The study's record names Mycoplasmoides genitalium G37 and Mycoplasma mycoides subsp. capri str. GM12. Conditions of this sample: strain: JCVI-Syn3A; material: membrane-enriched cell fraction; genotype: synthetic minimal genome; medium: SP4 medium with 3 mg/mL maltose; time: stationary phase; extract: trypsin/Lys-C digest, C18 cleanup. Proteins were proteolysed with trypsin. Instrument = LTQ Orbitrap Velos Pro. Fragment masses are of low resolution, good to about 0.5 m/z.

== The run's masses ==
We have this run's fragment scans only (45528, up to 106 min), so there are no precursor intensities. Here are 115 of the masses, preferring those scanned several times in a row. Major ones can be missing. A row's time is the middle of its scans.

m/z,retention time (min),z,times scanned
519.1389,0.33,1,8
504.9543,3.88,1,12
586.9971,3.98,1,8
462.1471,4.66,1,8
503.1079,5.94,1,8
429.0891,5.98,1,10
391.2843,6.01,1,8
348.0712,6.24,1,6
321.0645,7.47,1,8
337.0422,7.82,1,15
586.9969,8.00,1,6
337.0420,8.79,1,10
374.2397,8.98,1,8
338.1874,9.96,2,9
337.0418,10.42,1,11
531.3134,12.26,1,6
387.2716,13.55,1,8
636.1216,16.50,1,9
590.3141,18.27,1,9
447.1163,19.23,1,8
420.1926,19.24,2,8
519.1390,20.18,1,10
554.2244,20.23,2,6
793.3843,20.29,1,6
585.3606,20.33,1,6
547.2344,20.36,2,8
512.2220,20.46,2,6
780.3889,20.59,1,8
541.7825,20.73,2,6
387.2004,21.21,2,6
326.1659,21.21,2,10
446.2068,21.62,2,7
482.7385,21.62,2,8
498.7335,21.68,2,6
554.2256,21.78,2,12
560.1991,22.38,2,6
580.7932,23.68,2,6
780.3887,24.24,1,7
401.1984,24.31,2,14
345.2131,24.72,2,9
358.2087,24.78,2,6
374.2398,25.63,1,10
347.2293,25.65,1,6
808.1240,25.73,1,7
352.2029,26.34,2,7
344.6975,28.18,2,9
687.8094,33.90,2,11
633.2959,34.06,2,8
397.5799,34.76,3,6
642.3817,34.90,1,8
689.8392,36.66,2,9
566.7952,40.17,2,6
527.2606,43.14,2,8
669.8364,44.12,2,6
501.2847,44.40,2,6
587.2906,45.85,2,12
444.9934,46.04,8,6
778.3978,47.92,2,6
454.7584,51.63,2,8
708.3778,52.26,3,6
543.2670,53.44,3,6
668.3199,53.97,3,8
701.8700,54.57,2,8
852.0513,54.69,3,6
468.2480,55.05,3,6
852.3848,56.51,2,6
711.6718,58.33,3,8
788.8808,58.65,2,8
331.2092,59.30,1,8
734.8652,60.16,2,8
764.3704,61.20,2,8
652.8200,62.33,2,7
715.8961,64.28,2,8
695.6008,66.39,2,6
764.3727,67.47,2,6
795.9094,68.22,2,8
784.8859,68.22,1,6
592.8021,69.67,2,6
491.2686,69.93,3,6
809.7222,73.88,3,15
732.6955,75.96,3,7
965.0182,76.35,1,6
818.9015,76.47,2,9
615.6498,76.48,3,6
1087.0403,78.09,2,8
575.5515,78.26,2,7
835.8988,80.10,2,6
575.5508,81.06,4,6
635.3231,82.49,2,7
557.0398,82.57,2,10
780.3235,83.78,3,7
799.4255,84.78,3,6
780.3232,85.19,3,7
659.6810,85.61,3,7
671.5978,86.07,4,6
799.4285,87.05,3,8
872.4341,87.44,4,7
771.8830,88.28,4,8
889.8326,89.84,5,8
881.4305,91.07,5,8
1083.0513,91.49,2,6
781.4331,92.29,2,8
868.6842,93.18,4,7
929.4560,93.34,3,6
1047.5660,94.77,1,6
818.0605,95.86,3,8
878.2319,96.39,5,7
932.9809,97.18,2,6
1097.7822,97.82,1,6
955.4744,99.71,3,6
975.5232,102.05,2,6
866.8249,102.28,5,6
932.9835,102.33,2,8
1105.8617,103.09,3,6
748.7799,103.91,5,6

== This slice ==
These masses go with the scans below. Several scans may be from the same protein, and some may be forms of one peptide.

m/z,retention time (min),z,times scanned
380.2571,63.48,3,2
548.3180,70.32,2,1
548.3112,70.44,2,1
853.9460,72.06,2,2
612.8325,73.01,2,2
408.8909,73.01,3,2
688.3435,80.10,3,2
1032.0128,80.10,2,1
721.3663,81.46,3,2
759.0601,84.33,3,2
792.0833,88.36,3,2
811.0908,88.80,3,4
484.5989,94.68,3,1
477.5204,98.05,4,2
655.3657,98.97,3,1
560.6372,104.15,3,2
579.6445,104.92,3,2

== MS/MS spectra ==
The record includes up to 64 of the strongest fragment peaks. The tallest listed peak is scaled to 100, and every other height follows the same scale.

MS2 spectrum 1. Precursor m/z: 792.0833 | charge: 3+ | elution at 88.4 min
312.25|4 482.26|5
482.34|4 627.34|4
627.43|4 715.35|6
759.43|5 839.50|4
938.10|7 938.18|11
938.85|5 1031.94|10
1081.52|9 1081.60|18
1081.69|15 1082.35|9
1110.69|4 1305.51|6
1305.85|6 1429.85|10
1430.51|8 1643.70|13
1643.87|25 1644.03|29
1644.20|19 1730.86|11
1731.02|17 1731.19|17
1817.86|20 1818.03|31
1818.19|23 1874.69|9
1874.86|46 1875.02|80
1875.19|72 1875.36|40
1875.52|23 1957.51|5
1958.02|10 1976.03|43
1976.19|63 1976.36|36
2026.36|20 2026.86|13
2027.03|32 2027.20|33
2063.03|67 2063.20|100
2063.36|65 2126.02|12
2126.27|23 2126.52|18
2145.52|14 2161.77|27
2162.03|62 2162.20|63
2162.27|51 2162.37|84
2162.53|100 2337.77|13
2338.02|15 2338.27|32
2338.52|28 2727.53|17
Plausible peptides:
- VIVSTGSSGNNYLILHLADSTGR | 90%
Protein: OB-fold nucleic acid binding domain protein (TS59_0545, A0AAE2EI10, Mycoplasma mycoides)
Annotation:
* 312.25 = b3
* 482.26 = b5-H2O
* 627.43 = b7-NH3
* 759.43 = y22+++
* 839.50 = y8-NH3
* 938.18 = y18++
* 1031.94 = y20++
* 1081.60 = y21++
* 1644.03 = y15
* 1731.02 = y16
* 1818.03 = y17
* 1875.02 = y18
* 1976.19 = y19
* 2063.20 = y20
* 2126.27 = b21-NH3
* 2162.53 = y21

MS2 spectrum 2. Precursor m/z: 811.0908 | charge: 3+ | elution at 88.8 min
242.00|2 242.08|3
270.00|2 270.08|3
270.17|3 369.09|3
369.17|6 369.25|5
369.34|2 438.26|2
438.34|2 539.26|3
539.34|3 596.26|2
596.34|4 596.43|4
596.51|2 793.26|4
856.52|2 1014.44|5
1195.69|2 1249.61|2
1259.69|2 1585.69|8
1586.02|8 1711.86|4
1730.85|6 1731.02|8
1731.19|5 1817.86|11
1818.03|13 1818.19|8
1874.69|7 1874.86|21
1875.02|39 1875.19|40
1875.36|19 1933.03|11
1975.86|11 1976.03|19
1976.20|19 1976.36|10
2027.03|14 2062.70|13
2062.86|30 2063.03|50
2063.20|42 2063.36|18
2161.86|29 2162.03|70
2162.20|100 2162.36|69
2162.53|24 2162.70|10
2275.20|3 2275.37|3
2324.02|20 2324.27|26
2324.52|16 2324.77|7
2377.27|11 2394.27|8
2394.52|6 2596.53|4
Plausible peptides:
- (+57.02)-VIVSTGSSGNNYLILHLADSTGR | 40%
- another sequence or form | 60%
Protein: OB-fold nucleic acid binding domain protein (TS59_0545, A0AAE2EI10, Mycoplasma mycoides), if the peptide is right
Annotation:
* 242.08 = a2
* 270.08 = b2
* 369.17 = b3
* 438.26 = b4-H2O
* 539.34 = b5-H2O
* 596.43 = b6-H2O
* 856.52 = y8
* 1195.69 = y11
* 1731.02 = y16
* 1818.03 = y17
* 1875.19 = y18
* 1976.20 = y19
* 2063.03 = y20
* 2162.20 = y21
* 2275.20 = y22

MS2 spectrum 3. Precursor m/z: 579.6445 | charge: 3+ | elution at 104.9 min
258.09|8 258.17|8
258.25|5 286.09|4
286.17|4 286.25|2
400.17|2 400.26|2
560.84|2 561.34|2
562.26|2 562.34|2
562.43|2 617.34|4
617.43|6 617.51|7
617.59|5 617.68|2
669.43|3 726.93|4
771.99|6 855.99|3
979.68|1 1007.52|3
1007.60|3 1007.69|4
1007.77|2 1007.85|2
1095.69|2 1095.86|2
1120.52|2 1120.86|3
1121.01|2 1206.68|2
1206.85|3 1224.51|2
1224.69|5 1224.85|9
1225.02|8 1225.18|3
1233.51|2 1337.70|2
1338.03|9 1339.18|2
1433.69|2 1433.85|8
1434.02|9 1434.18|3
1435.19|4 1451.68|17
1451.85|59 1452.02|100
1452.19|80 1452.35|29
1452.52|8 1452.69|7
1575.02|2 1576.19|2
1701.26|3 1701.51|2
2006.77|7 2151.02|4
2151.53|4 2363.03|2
Plausible peptides:
- (+57.02)-DINIEDHLIDTILR | 35%
- another sequence or form | 65%
Protein: OB-fold nucleic acid binding domain protein (TS59_0545, A0AAE2EI10, Mycoplasma mycoides), if the peptide is right
Annotation:
* 258.17 = a2
* 286.17 = b2
* 560.84 = b9++
* 617.51 = y5
* 1007.69 = b8
* 1095.86 = y9
* 1120.86 = b9
* 1206.85 = y10-H2O
* 1224.85 = y10
* 1338.03 = y11
* 1339.18 = y11 13C
* 1434.02 = y12-H2O
* 1452.02 = y12

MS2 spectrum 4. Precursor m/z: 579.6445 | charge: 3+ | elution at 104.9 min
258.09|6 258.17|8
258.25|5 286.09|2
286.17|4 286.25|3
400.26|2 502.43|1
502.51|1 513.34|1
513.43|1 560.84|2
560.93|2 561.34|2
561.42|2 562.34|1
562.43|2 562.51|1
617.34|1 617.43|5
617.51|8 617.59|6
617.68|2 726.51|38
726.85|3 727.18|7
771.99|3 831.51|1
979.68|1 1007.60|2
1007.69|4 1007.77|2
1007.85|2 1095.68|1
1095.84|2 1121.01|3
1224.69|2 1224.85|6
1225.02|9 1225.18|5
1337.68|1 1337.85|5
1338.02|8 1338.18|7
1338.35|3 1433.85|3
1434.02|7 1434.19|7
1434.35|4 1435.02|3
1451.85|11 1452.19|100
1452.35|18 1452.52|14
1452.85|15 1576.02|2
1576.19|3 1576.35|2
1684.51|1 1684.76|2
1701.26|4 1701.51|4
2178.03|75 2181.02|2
Plausible peptides:
- (+57.02)-DINIEDHLIDTILR | 30%
- D(+57.02)INIEDHLIDTILR | 5%
- another sequence or form | 65%
The fragments leave the site open.
Protein: OB-fold nucleic acid binding domain protein (TS59_0545, A0AAE2EI10, Mycoplasma mycoides), if the peptide is right
Annotation under the best match:
* 258.17 = a2
* 286.17 = b2
* 502.51 = y4
* 513.43 = b4
* 560.93 = b9++
* 617.51 = y5
* 726.51 = y12++
* 1007.69 = b8
* 1095.84 = y9
* 1225.02 = y10
* 1338.02 = y11
* 1434.02 = y12-H2O
* 1452.19 = y12

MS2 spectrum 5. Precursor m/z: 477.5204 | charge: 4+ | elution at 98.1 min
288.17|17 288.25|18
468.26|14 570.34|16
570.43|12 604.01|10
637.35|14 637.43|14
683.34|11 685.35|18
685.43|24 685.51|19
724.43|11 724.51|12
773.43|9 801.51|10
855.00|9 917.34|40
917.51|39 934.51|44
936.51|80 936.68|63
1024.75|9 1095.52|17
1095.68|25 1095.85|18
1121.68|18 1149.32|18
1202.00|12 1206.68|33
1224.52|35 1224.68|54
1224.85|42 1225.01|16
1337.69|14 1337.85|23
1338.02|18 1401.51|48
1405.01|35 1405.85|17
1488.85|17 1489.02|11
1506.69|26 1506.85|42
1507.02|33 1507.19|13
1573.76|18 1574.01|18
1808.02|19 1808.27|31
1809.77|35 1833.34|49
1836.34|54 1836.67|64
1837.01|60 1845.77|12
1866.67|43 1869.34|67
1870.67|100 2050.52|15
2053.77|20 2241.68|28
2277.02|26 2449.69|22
Plausible peptides:
- VKDINIEDHLIDTILR | 90%
Protein: OB-fold nucleic acid binding domain protein (TS59_0545, A0AAE2EI10, Mycoplasma mycoides)
Annotation:
* 288.25 = y2
* 570.34 = b5
* 637.35 = b11-H2O++ or b11-NH3++
* 683.34 = b6
* 801.51 = b14-H2O++
* 1095.68 = y9
* 1224.68 = y10
* 1337.85 = y11
* 1488.85 = b13-H2O
* 1506.85 = b13
* 1808.27 = y15

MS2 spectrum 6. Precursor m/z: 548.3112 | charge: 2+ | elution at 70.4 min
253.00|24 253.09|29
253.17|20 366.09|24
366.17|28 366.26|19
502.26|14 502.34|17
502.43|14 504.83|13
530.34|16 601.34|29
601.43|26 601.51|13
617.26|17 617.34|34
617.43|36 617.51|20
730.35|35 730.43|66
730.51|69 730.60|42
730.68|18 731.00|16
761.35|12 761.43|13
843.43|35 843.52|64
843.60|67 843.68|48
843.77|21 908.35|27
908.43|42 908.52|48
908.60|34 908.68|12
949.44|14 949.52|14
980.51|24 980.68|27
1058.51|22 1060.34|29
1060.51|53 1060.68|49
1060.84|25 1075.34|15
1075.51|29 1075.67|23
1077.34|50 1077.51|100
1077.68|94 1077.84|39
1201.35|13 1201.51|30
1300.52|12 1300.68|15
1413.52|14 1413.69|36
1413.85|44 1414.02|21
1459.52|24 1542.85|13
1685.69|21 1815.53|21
Plausible peptides:
- DHLIDTILR | 75%
- another sequence or form | 25%
Protein: OB-fold nucleic acid binding domain protein (TS59_0545, A0AAE2EI10, Mycoplasma mycoides), if the peptide is right
Annotation:
* 253.09 = b2
* 366.17 = b3
* 502.34 = y4
* 617.43 = y5
* 730.51 = y6
* 843.60 = y7
* 980.68 = y8

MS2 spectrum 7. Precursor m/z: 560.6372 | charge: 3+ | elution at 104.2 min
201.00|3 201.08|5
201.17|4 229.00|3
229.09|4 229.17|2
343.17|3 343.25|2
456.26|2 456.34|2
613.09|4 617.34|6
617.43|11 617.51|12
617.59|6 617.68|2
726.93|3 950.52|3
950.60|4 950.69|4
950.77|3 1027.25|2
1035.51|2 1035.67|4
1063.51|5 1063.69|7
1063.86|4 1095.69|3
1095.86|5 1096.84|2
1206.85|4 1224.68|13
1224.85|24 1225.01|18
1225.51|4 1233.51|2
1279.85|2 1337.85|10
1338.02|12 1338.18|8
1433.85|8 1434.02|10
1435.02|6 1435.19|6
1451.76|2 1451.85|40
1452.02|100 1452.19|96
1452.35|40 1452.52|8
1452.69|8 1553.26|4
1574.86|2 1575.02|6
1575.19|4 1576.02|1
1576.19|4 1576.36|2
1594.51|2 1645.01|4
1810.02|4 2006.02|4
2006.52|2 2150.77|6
Against scan 5, the neutral mass is about 227.16 Da lighter. Recurring here: that scan's y9, y10 and y11. Shifted by that mass: scan 5's b5 to 343.17 (b3 here), b6 to 456.26 (b4 here), b13 to 1279.85 (b11 here).
Plausible peptides:
- DINIEDHLIDTILR | 90%
Protein: OB-fold nucleic acid binding domain protein (TS59_0545, A0AAE2EI10, Mycoplasma mycoides)
Annotation:
* 229.17 = b2
* 343.17 = b3
* 456.26 = b4
* 613.09 = y10++
* 617.51 = y5
* 950.60 = b8
* 1063.69 = b9
* 1095.86 = y9
* 1096.84 = y9 13C
* 1206.85 = y10-H2O
* 1224.85 = y10
* 1279.85 = b11
* 1338.02 = y11
* 1434.02 = y12-H2O
* 1435.02 = y12-H2O 13C
* 1452.02 = y12

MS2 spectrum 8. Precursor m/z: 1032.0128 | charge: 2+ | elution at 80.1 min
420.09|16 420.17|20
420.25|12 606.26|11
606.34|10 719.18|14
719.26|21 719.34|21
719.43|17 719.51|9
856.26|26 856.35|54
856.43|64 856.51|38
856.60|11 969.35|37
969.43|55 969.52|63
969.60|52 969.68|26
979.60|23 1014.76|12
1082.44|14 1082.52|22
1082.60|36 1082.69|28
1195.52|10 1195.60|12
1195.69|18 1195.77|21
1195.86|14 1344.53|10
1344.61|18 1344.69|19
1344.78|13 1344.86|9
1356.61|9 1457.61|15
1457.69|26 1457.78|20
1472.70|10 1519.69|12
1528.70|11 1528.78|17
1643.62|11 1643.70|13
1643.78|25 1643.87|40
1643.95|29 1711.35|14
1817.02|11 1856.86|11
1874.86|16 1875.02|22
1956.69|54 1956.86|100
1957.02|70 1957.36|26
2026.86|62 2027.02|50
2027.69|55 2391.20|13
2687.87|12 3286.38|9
Plausible peptides:
- STGSSGNNYLILHLADSTGR | 99%
Protein: OB-fold nucleic acid binding domain protein (TS59_0545, A0AAE2EI10, Mycoplasma mycoides)
Annotation:
* 420.09 = b5 or y4
* 606.26 = y6
* 719.34 = y7
* 856.43 = y8
* 969.52 = y9
* 979.60 = y19-H2O++
* 1082.60 = y10
* 1195.77 = y11
* 1344.69 = b13
* 1457.69 = b14
* 1472.70 = y13
* 1528.78 = b15
* 1643.87 = y15
* 1856.86 = y18-H2O
* 1875.02 = y18

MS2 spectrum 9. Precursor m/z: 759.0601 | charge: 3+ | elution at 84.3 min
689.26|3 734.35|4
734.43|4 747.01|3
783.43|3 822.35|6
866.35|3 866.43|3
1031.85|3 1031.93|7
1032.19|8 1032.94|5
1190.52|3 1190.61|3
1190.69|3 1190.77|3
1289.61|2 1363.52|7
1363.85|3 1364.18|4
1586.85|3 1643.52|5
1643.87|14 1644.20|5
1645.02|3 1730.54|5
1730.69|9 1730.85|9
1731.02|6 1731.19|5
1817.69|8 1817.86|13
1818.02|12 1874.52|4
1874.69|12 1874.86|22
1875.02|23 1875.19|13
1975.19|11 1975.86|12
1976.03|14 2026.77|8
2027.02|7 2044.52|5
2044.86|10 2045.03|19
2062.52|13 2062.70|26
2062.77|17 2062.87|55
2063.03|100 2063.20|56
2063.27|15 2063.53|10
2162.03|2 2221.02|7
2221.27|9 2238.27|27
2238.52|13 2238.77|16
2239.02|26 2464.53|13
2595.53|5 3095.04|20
Plausible peptides:
- IVSTGSSGNNYLILHLADSTGR | 50%
- another sequence or form | 50%
Protein: OB-fold nucleic acid binding domain protein (TS59_0545, A0AAE2EI10, Mycoplasma mycoides), if the peptide is right
Annotation:
* 689.26 = b8
* 822.35 = y15++
* 866.43 = y16++
* 1032.19 = y20++
* 1289.61 = b13-NH3
* 1586.85 = y14
* 1643.87 = y15
* 1730.85 = y16
* 1817.86 = y17
* 1875.02 = y18
* 1975.86 = y19
* 2027.02 = b20-NH3
* 2045.03 = y20-H2O
* 2063.03 = y20
* 2162.03 = y21

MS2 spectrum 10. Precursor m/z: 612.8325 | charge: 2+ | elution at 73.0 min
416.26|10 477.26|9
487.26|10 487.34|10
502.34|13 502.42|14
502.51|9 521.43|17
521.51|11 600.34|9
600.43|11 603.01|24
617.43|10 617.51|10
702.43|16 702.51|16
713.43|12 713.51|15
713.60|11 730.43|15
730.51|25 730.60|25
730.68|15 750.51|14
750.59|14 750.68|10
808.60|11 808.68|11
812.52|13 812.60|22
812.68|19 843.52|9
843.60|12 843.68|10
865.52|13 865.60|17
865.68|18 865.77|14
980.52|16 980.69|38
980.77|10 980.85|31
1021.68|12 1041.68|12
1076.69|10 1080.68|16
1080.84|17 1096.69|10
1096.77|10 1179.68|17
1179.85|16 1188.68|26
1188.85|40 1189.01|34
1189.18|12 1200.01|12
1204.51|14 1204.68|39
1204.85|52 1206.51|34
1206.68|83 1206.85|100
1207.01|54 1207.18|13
Plausible peptides:
- EDHLIDTILR | 85%
- another sequence or form | 15%
Protein: OB-fold nucleic acid binding domain protein (TS59_0545, A0AAE2EI10, Mycoplasma mycoides)
Annotation:
* 477.26 = b4-H2O
* 502.42 = y4
* 600.43 = y5-NH3
* 617.43 = y5
* 713.51 = y6-NH3
* 730.51 = y6
* 843.60 = y7
* 980.69 = y8

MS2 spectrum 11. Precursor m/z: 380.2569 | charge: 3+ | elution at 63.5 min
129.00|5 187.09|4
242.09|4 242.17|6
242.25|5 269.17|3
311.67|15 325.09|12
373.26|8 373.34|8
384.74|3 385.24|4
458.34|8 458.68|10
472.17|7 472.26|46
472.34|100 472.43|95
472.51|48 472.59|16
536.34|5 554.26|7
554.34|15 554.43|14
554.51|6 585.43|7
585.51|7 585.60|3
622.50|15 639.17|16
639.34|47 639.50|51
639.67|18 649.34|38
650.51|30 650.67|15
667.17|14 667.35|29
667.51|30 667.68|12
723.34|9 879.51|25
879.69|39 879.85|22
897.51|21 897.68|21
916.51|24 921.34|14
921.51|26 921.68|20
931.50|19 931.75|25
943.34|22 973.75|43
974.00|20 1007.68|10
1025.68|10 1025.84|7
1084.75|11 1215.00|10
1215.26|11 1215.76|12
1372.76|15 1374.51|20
Plausible peptides:
- LKPNTIVLLK | 99%
Protein: OB-fold nucleic acid binding domain protein (TS59_0545, A0AAE2EI10, Mycoplasma mycoides)
Annotation:
* 187.09 = y3++
* 373.26 = y3
* 472.34 = y4
* 536.34 = b5-H2O
* 554.34 = b5
* 585.51 = y5
* 667.51 = b6
* 879.69 = b8
* 897.68 = y8
* 1025.68 = y9

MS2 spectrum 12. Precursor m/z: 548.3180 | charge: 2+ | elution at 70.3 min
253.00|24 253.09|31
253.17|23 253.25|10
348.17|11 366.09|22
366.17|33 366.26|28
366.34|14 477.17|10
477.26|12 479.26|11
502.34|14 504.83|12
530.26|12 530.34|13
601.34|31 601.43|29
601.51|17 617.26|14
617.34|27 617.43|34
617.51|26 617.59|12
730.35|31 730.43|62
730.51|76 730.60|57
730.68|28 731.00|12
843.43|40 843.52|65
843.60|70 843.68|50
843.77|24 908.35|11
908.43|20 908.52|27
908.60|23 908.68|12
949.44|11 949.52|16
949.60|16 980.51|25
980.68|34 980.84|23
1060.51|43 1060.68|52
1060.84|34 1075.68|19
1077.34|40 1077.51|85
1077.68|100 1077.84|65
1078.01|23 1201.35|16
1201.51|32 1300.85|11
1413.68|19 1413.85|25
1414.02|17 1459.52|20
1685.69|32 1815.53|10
Relative to scan 10, the neutral mass is about 129.03 Da lighter. Shared peaks include that scan's y4, y5, y6, y7 and y8.
Plausible peptides:
- DHLIDTILR | 65%
- another sequence or form | 35%
Protein: OB-fold nucleic acid binding domain protein (TS59_0545, A0AAE2EI10, Mycoplasma mycoides), if the peptide is right
Annotation:
* 253.09 = b2
* 348.17 = b3-H2O
* 366.17 = b3
* 479.26 = b4
* 502.34 = y4
* 617.43 = y5
* 730.51 = y6
* 843.60 = y7
* 980.68 = y8

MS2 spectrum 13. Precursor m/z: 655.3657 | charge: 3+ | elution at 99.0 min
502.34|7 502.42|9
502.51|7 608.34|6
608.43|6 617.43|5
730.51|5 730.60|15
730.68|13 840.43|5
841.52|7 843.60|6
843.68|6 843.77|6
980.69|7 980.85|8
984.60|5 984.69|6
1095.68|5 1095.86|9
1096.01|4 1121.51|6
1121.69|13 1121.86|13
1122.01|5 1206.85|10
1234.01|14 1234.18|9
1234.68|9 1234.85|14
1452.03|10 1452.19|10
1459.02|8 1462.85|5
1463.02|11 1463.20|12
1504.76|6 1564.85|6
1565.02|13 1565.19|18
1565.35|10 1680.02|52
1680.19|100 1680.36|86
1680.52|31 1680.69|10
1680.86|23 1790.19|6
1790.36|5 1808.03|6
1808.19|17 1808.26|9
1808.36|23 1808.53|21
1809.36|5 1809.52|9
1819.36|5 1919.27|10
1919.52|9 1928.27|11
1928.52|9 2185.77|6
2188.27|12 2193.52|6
Plausible peptides:
- (+57.02)-VKDINIEDHLIDTILR | 35%
- another sequence or form | 65%
Protein: OB-fold nucleic acid binding domain protein (TS59_0545, A0AAE2EI10, Mycoplasma mycoides), if the peptide is right
Annotation:
* 502.42 = y4
* 617.43 = y5
* 730.60 = y6
* 843.68 = y7
* 980.85 = y8
* 984.69 = b8
* 1095.86 = y9
* 1121.69 = b9
* 1206.85 = y10-H2O or a10
* 1234.85 = b10
* 1452.03 = y12
* 1463.20 = b12
* 1565.19 = y13
* 1680.19 = y14
* 1790.19 = b15
* 1808.36 = y15

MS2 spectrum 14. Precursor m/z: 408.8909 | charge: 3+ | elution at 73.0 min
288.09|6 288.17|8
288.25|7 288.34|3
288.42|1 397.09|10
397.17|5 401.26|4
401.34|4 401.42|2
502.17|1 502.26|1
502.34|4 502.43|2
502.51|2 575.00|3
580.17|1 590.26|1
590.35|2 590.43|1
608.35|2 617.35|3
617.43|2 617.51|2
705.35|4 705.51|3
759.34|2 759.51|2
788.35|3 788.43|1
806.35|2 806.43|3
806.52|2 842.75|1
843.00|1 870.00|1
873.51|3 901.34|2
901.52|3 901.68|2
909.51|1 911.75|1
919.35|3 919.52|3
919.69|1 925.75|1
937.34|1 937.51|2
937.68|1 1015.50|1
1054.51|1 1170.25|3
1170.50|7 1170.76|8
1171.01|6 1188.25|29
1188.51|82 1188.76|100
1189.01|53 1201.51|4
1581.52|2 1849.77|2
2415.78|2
Plausible peptides:
- EDHLIDTILR | 80%
- another sequence or form | 20%
Protein: OB-fold nucleic acid binding domain protein (TS59_0545, A0AAE2EI10, Mycoplasma mycoides), if the peptide is right
Annotation:
* 288.17 = y2
* 401.26 = y3
* 502.34 = y4
* 608.35 = b5
* 617.35 = y5
* 705.35 = b6-H2O
* 806.43 = b7-H2O
* 919.52 = b8-H2O
* 937.51 = b8

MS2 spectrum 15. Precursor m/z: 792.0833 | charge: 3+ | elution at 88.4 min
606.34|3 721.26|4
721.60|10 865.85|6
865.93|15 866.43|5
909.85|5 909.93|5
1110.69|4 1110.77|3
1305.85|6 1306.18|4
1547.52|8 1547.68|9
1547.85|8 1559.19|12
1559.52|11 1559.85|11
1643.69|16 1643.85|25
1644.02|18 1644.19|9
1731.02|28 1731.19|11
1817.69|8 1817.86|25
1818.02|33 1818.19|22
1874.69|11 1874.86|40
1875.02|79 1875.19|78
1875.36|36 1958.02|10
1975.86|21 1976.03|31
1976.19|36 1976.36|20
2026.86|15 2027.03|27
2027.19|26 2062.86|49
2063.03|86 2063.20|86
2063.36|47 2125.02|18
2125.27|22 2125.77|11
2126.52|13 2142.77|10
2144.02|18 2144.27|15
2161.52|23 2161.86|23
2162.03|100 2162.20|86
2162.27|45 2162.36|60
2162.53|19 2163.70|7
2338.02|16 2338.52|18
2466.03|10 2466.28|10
Same precursor as scan 1 and at about the same time. The peaks in common include that scan's y15, y16, y17, y18, y19 and y20.
Plausible peptides:
- VIVSTGSSGNNYLILHLADSTGR | 90%
Protein: OB-fold nucleic acid binding domain protein (TS59_0545, A0AAE2EI10, Mycoplasma mycoides)
Annotation:
* 606.34 = y6
* 721.60 = y21+++
* 865.93 = y16++
* 909.93 = y17++
* 1643.85 = y15
* 1731.02 = y16
* 1818.02 = y17
* 1875.02 = y18
* 1958.02 = y19-H2O
* 1976.19 = y19
* 2063.20 = y20
* 2125.27 = b21-H2O
* 2144.27 = y21-H2O
* 2162.03 = y21

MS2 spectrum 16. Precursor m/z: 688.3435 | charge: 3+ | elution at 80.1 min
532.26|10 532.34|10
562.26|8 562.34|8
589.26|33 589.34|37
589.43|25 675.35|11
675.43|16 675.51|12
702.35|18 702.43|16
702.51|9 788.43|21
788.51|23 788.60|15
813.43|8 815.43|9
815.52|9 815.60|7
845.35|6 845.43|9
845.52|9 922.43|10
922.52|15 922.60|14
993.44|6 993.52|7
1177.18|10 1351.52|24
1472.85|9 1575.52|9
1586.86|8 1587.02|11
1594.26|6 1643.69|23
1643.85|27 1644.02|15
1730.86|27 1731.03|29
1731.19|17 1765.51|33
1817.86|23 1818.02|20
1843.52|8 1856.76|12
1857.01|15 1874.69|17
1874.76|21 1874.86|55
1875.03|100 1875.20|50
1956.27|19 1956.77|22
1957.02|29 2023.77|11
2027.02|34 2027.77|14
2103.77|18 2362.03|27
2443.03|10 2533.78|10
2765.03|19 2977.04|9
Plausible peptides: none found

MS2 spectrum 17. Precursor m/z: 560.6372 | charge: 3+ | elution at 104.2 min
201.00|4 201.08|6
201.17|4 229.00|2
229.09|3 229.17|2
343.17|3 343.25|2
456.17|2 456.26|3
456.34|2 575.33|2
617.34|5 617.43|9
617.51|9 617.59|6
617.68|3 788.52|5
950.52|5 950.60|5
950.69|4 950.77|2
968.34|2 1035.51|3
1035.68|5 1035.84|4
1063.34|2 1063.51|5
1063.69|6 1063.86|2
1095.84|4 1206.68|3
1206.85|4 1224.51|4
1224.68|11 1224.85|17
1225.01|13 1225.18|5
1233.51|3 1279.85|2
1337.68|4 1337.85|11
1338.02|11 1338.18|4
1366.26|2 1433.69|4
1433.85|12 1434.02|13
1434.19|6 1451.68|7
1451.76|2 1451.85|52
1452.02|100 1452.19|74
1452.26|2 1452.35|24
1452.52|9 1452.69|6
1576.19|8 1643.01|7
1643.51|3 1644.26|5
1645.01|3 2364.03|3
The same precursor as scan 7 and at about the same time. Shared peaks include that scan's b8, b9, b11, y5, y9, y10, y11 and y12.
Plausible peptides:
- DINIEDHLIDTILR | 90%
Protein: OB-fold nucleic acid binding domain protein (TS59_0545, A0AAE2EI10, Mycoplasma mycoides)
Annotation:
* 229.17 = b2
* 343.17 = b3
* 456.26 = b4
* 617.43 = y5
* 950.52 = b8
* 1063.69 = b9
* 1095.84 = y9
* 1206.85 = y10-H2O
* 1224.85 = y10
* 1279.85 = b11
* 1337.85 = y11
* 1434.02 = y12-H2O
* 1452.02 = y12

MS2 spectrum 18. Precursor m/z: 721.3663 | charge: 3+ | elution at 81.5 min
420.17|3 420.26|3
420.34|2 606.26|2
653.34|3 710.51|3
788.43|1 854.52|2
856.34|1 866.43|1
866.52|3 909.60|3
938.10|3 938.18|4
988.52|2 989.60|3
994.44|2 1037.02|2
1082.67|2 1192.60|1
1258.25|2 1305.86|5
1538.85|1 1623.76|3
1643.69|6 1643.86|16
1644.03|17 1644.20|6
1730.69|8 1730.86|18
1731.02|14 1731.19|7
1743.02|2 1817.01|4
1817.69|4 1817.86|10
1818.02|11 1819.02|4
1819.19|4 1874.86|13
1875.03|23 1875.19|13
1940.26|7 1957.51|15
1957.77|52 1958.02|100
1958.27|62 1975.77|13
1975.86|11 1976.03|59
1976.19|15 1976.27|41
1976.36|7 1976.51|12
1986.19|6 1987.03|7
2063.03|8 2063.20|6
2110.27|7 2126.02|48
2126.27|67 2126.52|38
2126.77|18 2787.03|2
Relative to scan 8, this peptide measures about 99.07 Da heavier. Recurring here: scan 8's y6, y10, y15 and y18.
Plausible peptides:
- VSTGSSGNNYLILHLADSTGR | 99%
Protein: OB-fold nucleic acid binding domain protein (TS59_0545, A0AAE2EI10, Mycoplasma mycoides)
Annotation:
* 420.26 = y4
* 606.26 = y6
* 909.60 = y17++
* 938.18 = y18++
* 1082.67 = y10
* 1644.03 = y15
* 1730.86 = y16
* 1743.02 = b17
* 1818.02 = y17
* 1819.02 = y17 13C
* 1875.03 = y18
* 1976.03 = y19
* 2063.03 = y20

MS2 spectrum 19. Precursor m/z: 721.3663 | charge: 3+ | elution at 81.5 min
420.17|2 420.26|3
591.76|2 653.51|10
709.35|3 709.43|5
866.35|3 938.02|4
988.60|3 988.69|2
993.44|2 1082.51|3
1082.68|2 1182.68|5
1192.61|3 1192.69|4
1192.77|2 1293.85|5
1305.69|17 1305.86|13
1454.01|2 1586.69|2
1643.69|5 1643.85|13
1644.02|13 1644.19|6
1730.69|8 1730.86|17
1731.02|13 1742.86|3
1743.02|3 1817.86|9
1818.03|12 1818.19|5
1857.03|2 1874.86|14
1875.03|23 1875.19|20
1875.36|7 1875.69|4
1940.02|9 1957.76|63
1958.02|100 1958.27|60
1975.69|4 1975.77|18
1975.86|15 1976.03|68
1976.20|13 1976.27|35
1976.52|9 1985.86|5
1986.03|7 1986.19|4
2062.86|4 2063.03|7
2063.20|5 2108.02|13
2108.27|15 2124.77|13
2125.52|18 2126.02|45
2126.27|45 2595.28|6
Plausible peptides:
- VSTGSSGNNYLILHLADSTGR | 45%
- another sequence or form | 55%
Protein: OB-fold nucleic acid binding domain protein (TS59_0545, A0AAE2EI10, Mycoplasma mycoides), if the peptide is right
Annotation:
* 420.26 = y4
* 653.51 = y19-H2O+++ or b13++
* 866.35 = y16++
* 938.02 = y18++
* 988.60 = y19++
* 1082.51 = y10
* 1586.69 = y14
* 1644.02 = y15
* 1730.86 = y16
* 1742.86 = b17
* 1818.03 = y17
* 1857.03 = y18-H2O
* 1875.03 = y18
* 1976.03 = y19
* 2063.03 = y20

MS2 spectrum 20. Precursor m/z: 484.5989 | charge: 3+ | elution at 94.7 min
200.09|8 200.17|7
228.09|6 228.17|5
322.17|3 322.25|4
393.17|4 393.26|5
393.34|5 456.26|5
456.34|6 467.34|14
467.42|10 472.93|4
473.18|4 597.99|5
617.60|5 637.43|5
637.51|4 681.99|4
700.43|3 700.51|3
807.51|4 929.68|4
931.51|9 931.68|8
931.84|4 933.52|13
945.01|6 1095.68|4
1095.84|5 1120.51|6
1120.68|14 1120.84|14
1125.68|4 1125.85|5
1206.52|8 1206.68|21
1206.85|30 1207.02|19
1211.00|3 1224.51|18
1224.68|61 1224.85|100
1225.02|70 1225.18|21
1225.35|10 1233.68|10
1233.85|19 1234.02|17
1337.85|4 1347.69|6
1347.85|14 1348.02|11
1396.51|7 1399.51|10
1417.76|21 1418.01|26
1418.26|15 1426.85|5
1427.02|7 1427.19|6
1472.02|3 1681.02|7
Plausible peptides: none found

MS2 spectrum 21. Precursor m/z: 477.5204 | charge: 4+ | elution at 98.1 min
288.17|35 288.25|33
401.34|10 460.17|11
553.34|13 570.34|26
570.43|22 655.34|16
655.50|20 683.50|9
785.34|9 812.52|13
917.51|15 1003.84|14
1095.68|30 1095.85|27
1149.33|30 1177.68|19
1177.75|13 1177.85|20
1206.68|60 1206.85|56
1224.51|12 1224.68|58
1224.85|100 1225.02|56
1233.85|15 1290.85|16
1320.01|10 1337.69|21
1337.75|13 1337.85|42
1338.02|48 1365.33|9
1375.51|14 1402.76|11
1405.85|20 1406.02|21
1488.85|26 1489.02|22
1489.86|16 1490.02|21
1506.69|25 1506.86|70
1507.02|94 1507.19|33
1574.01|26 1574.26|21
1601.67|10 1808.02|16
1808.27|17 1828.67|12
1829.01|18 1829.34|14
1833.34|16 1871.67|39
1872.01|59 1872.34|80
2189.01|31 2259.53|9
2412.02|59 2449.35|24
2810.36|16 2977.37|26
Same precursor as scan 5 and at about the same time. The peaks in common include scan 5's b5, b6, b13, y2, y9, y10, y11 and y15.
Plausible peptides:
- VKDINIEDHLIDTILR | 99%
Protein: OB-fold nucleic acid binding domain protein (TS59_0545, A0AAE2EI10, Mycoplasma mycoides)
Annotation:
* 288.17 = y2
* 401.34 = y3
* 553.34 = b5-NH3
* 570.34 = b5
* 655.50 = a6
* 683.50 = b6
* 812.52 = b7
* 1095.68 = y9
* 1177.85 = b10
* 1224.85 = y10
* 1290.85 = b11
* 1338.02 = y11
* 1406.02 = b12
* 1488.85 = b13-H2O
* 1507.02 = b13
* 1808.27 = y15

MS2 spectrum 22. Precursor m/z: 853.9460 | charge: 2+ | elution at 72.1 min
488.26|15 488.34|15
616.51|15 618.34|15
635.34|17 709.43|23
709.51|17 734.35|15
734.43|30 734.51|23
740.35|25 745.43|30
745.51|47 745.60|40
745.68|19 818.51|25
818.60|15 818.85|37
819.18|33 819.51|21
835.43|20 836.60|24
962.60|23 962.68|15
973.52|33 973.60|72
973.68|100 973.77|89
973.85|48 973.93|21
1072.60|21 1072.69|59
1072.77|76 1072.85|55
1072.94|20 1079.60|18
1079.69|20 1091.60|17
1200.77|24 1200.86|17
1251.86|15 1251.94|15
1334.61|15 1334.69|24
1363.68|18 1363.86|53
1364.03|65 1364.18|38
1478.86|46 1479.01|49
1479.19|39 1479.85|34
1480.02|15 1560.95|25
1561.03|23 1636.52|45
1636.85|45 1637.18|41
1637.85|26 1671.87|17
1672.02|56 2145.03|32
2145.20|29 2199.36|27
Plausible peptides:
- VEDYQVIDEKDLLK | 90%
Protein: OB-fold nucleic acid binding domain protein (TS59_0545, A0AAE2EI10, Mycoplasma mycoides)
Annotation:
* 488.34 = y4
* 616.51 = y5
* 618.34 = b5-NH3
* 635.34 = b5
* 734.43 = b6
* 740.35 = y12++
* 745.51 = y6
* 962.60 = b8
* 973.68 = y8
* 1072.77 = y9
* 1091.60 = b9
* 1200.77 = y10
* 1334.69 = b11
* 1364.03 = y11
* 1479.01 = y12
* 1560.95 = b13

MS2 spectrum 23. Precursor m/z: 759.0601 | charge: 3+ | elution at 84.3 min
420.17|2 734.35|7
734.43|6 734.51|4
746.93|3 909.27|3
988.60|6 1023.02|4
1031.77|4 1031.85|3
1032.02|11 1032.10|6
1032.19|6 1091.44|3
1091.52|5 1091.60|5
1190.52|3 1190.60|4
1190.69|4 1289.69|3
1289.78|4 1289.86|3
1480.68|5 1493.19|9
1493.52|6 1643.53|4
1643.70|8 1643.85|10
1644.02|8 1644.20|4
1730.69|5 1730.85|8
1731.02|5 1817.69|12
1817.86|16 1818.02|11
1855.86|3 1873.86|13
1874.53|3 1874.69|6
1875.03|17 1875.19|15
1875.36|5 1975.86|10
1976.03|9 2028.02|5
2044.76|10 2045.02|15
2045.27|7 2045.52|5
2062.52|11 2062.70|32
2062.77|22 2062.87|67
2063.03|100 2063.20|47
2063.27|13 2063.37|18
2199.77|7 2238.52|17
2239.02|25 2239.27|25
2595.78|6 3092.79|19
Relative to scan 1, the neutral mass is about 99.07 Da lighter. Shared peaks include scan 1's y15, y16, y17, y18, y19, y20 and y20++.
Plausible peptides:
- IVSTGSSGNNYLILHLADSTGR | 50%
- another sequence or form | 50%
Protein: OB-fold nucleic acid binding domain protein (TS59_0545, A0AAE2EI10, Mycoplasma mycoides), if the peptide is right
Annotation:
* 420.17 = y4
* 988.60 = y19++
* 1032.02 = y20++
* 1289.78 = b13-NH3
* 1643.85 = y15
* 1730.85 = y16
* 1817.86 = y17
* 1855.86 = b18
* 1875.03 = y18
* 1975.86 = y19
* 2045.02 = y20-H2O
* 2063.03 = y20

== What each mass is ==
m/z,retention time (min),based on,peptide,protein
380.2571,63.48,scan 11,LKPNTIVLLK,OB-fold nucleic acid binding domain protein (A0AAE2EI10)
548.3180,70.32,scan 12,DHLIDTILR (uncertain),"OB-fold nucleic acid binding domain protein (A0AAE2EI10), if the peptide is right"
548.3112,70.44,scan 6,DHLIDTILR (uncertain),"OB-fold nucleic acid binding domain protein (A0AAE2EI10), if the peptide is right"
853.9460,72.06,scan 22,VEDYQVIDEKDLLK,OB-fold nucleic acid binding domain protein (A0AAE2EI10)
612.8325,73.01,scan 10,EDHLIDTILR,OB-fold nucleic acid binding domain protein (A0AAE2EI10)
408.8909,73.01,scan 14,EDHLIDTILR (uncertain),"OB-fold nucleic acid binding domain protein (A0AAE2EI10), if the peptide is right"
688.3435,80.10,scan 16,unassigned,-
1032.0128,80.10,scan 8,STGSSGNNYLILHLADSTGR,OB-fold nucleic acid binding domain protein (A0AAE2EI10)
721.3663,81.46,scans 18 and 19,VSTGSSGNNYLILHLADSTGR,OB-fold nucleic acid binding domain protein (A0AAE2EI10)
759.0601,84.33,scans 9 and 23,IVSTGSSGNNYLILHLADSTGR (uncertain),"OB-fold nucleic acid binding domain protein (A0AAE2EI10), if the peptide is right"
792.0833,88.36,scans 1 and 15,VIVSTGSSGNNYLILHLADSTGR,OB-fold nucleic acid binding domain protein (A0AAE2EI10)
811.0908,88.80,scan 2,(+57.02)-VIVSTGSSGNNYLILHLADSTGR (only a guess),"OB-fold nucleic acid binding domain protein (A0AAE2EI10), if the peptide is right"
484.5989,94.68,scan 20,unassigned,-
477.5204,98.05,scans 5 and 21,VKDINIEDHLIDTILR,OB-fold nucleic acid binding domain protein (A0AAE2EI10)
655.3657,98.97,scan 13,(+57.02)-VKDINIEDHLIDTILR (only a guess),"OB-fold nucleic acid binding domain protein (A0AAE2EI10), if the peptide is right"
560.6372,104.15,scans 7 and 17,DINIEDHLIDTILR,OB-fold nucleic acid binding domain protein (A0AAE2EI10)
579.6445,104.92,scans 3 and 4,(+57.02)-DINIEDHLIDTILR (only a guess),"OB-fold nucleic acid binding domain protein (A0AAE2EI10), if the peptide is right"

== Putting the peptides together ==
- Scans 1, 5, 7, 8, 10, 11, 15, 17, 18, 21 and 22: 8 peptides of OB-fold nucleic acid binding domain protein (TS59_0545, A0AAE2EI10, Mycoplasma mycoides). These scans cover residues 4-19, 23-45, 61-70 and 85-98 of its 326 residues. Scans 2, 3, 4, 6, 9, 12, 13, 14, 19 and 23 may belong here too.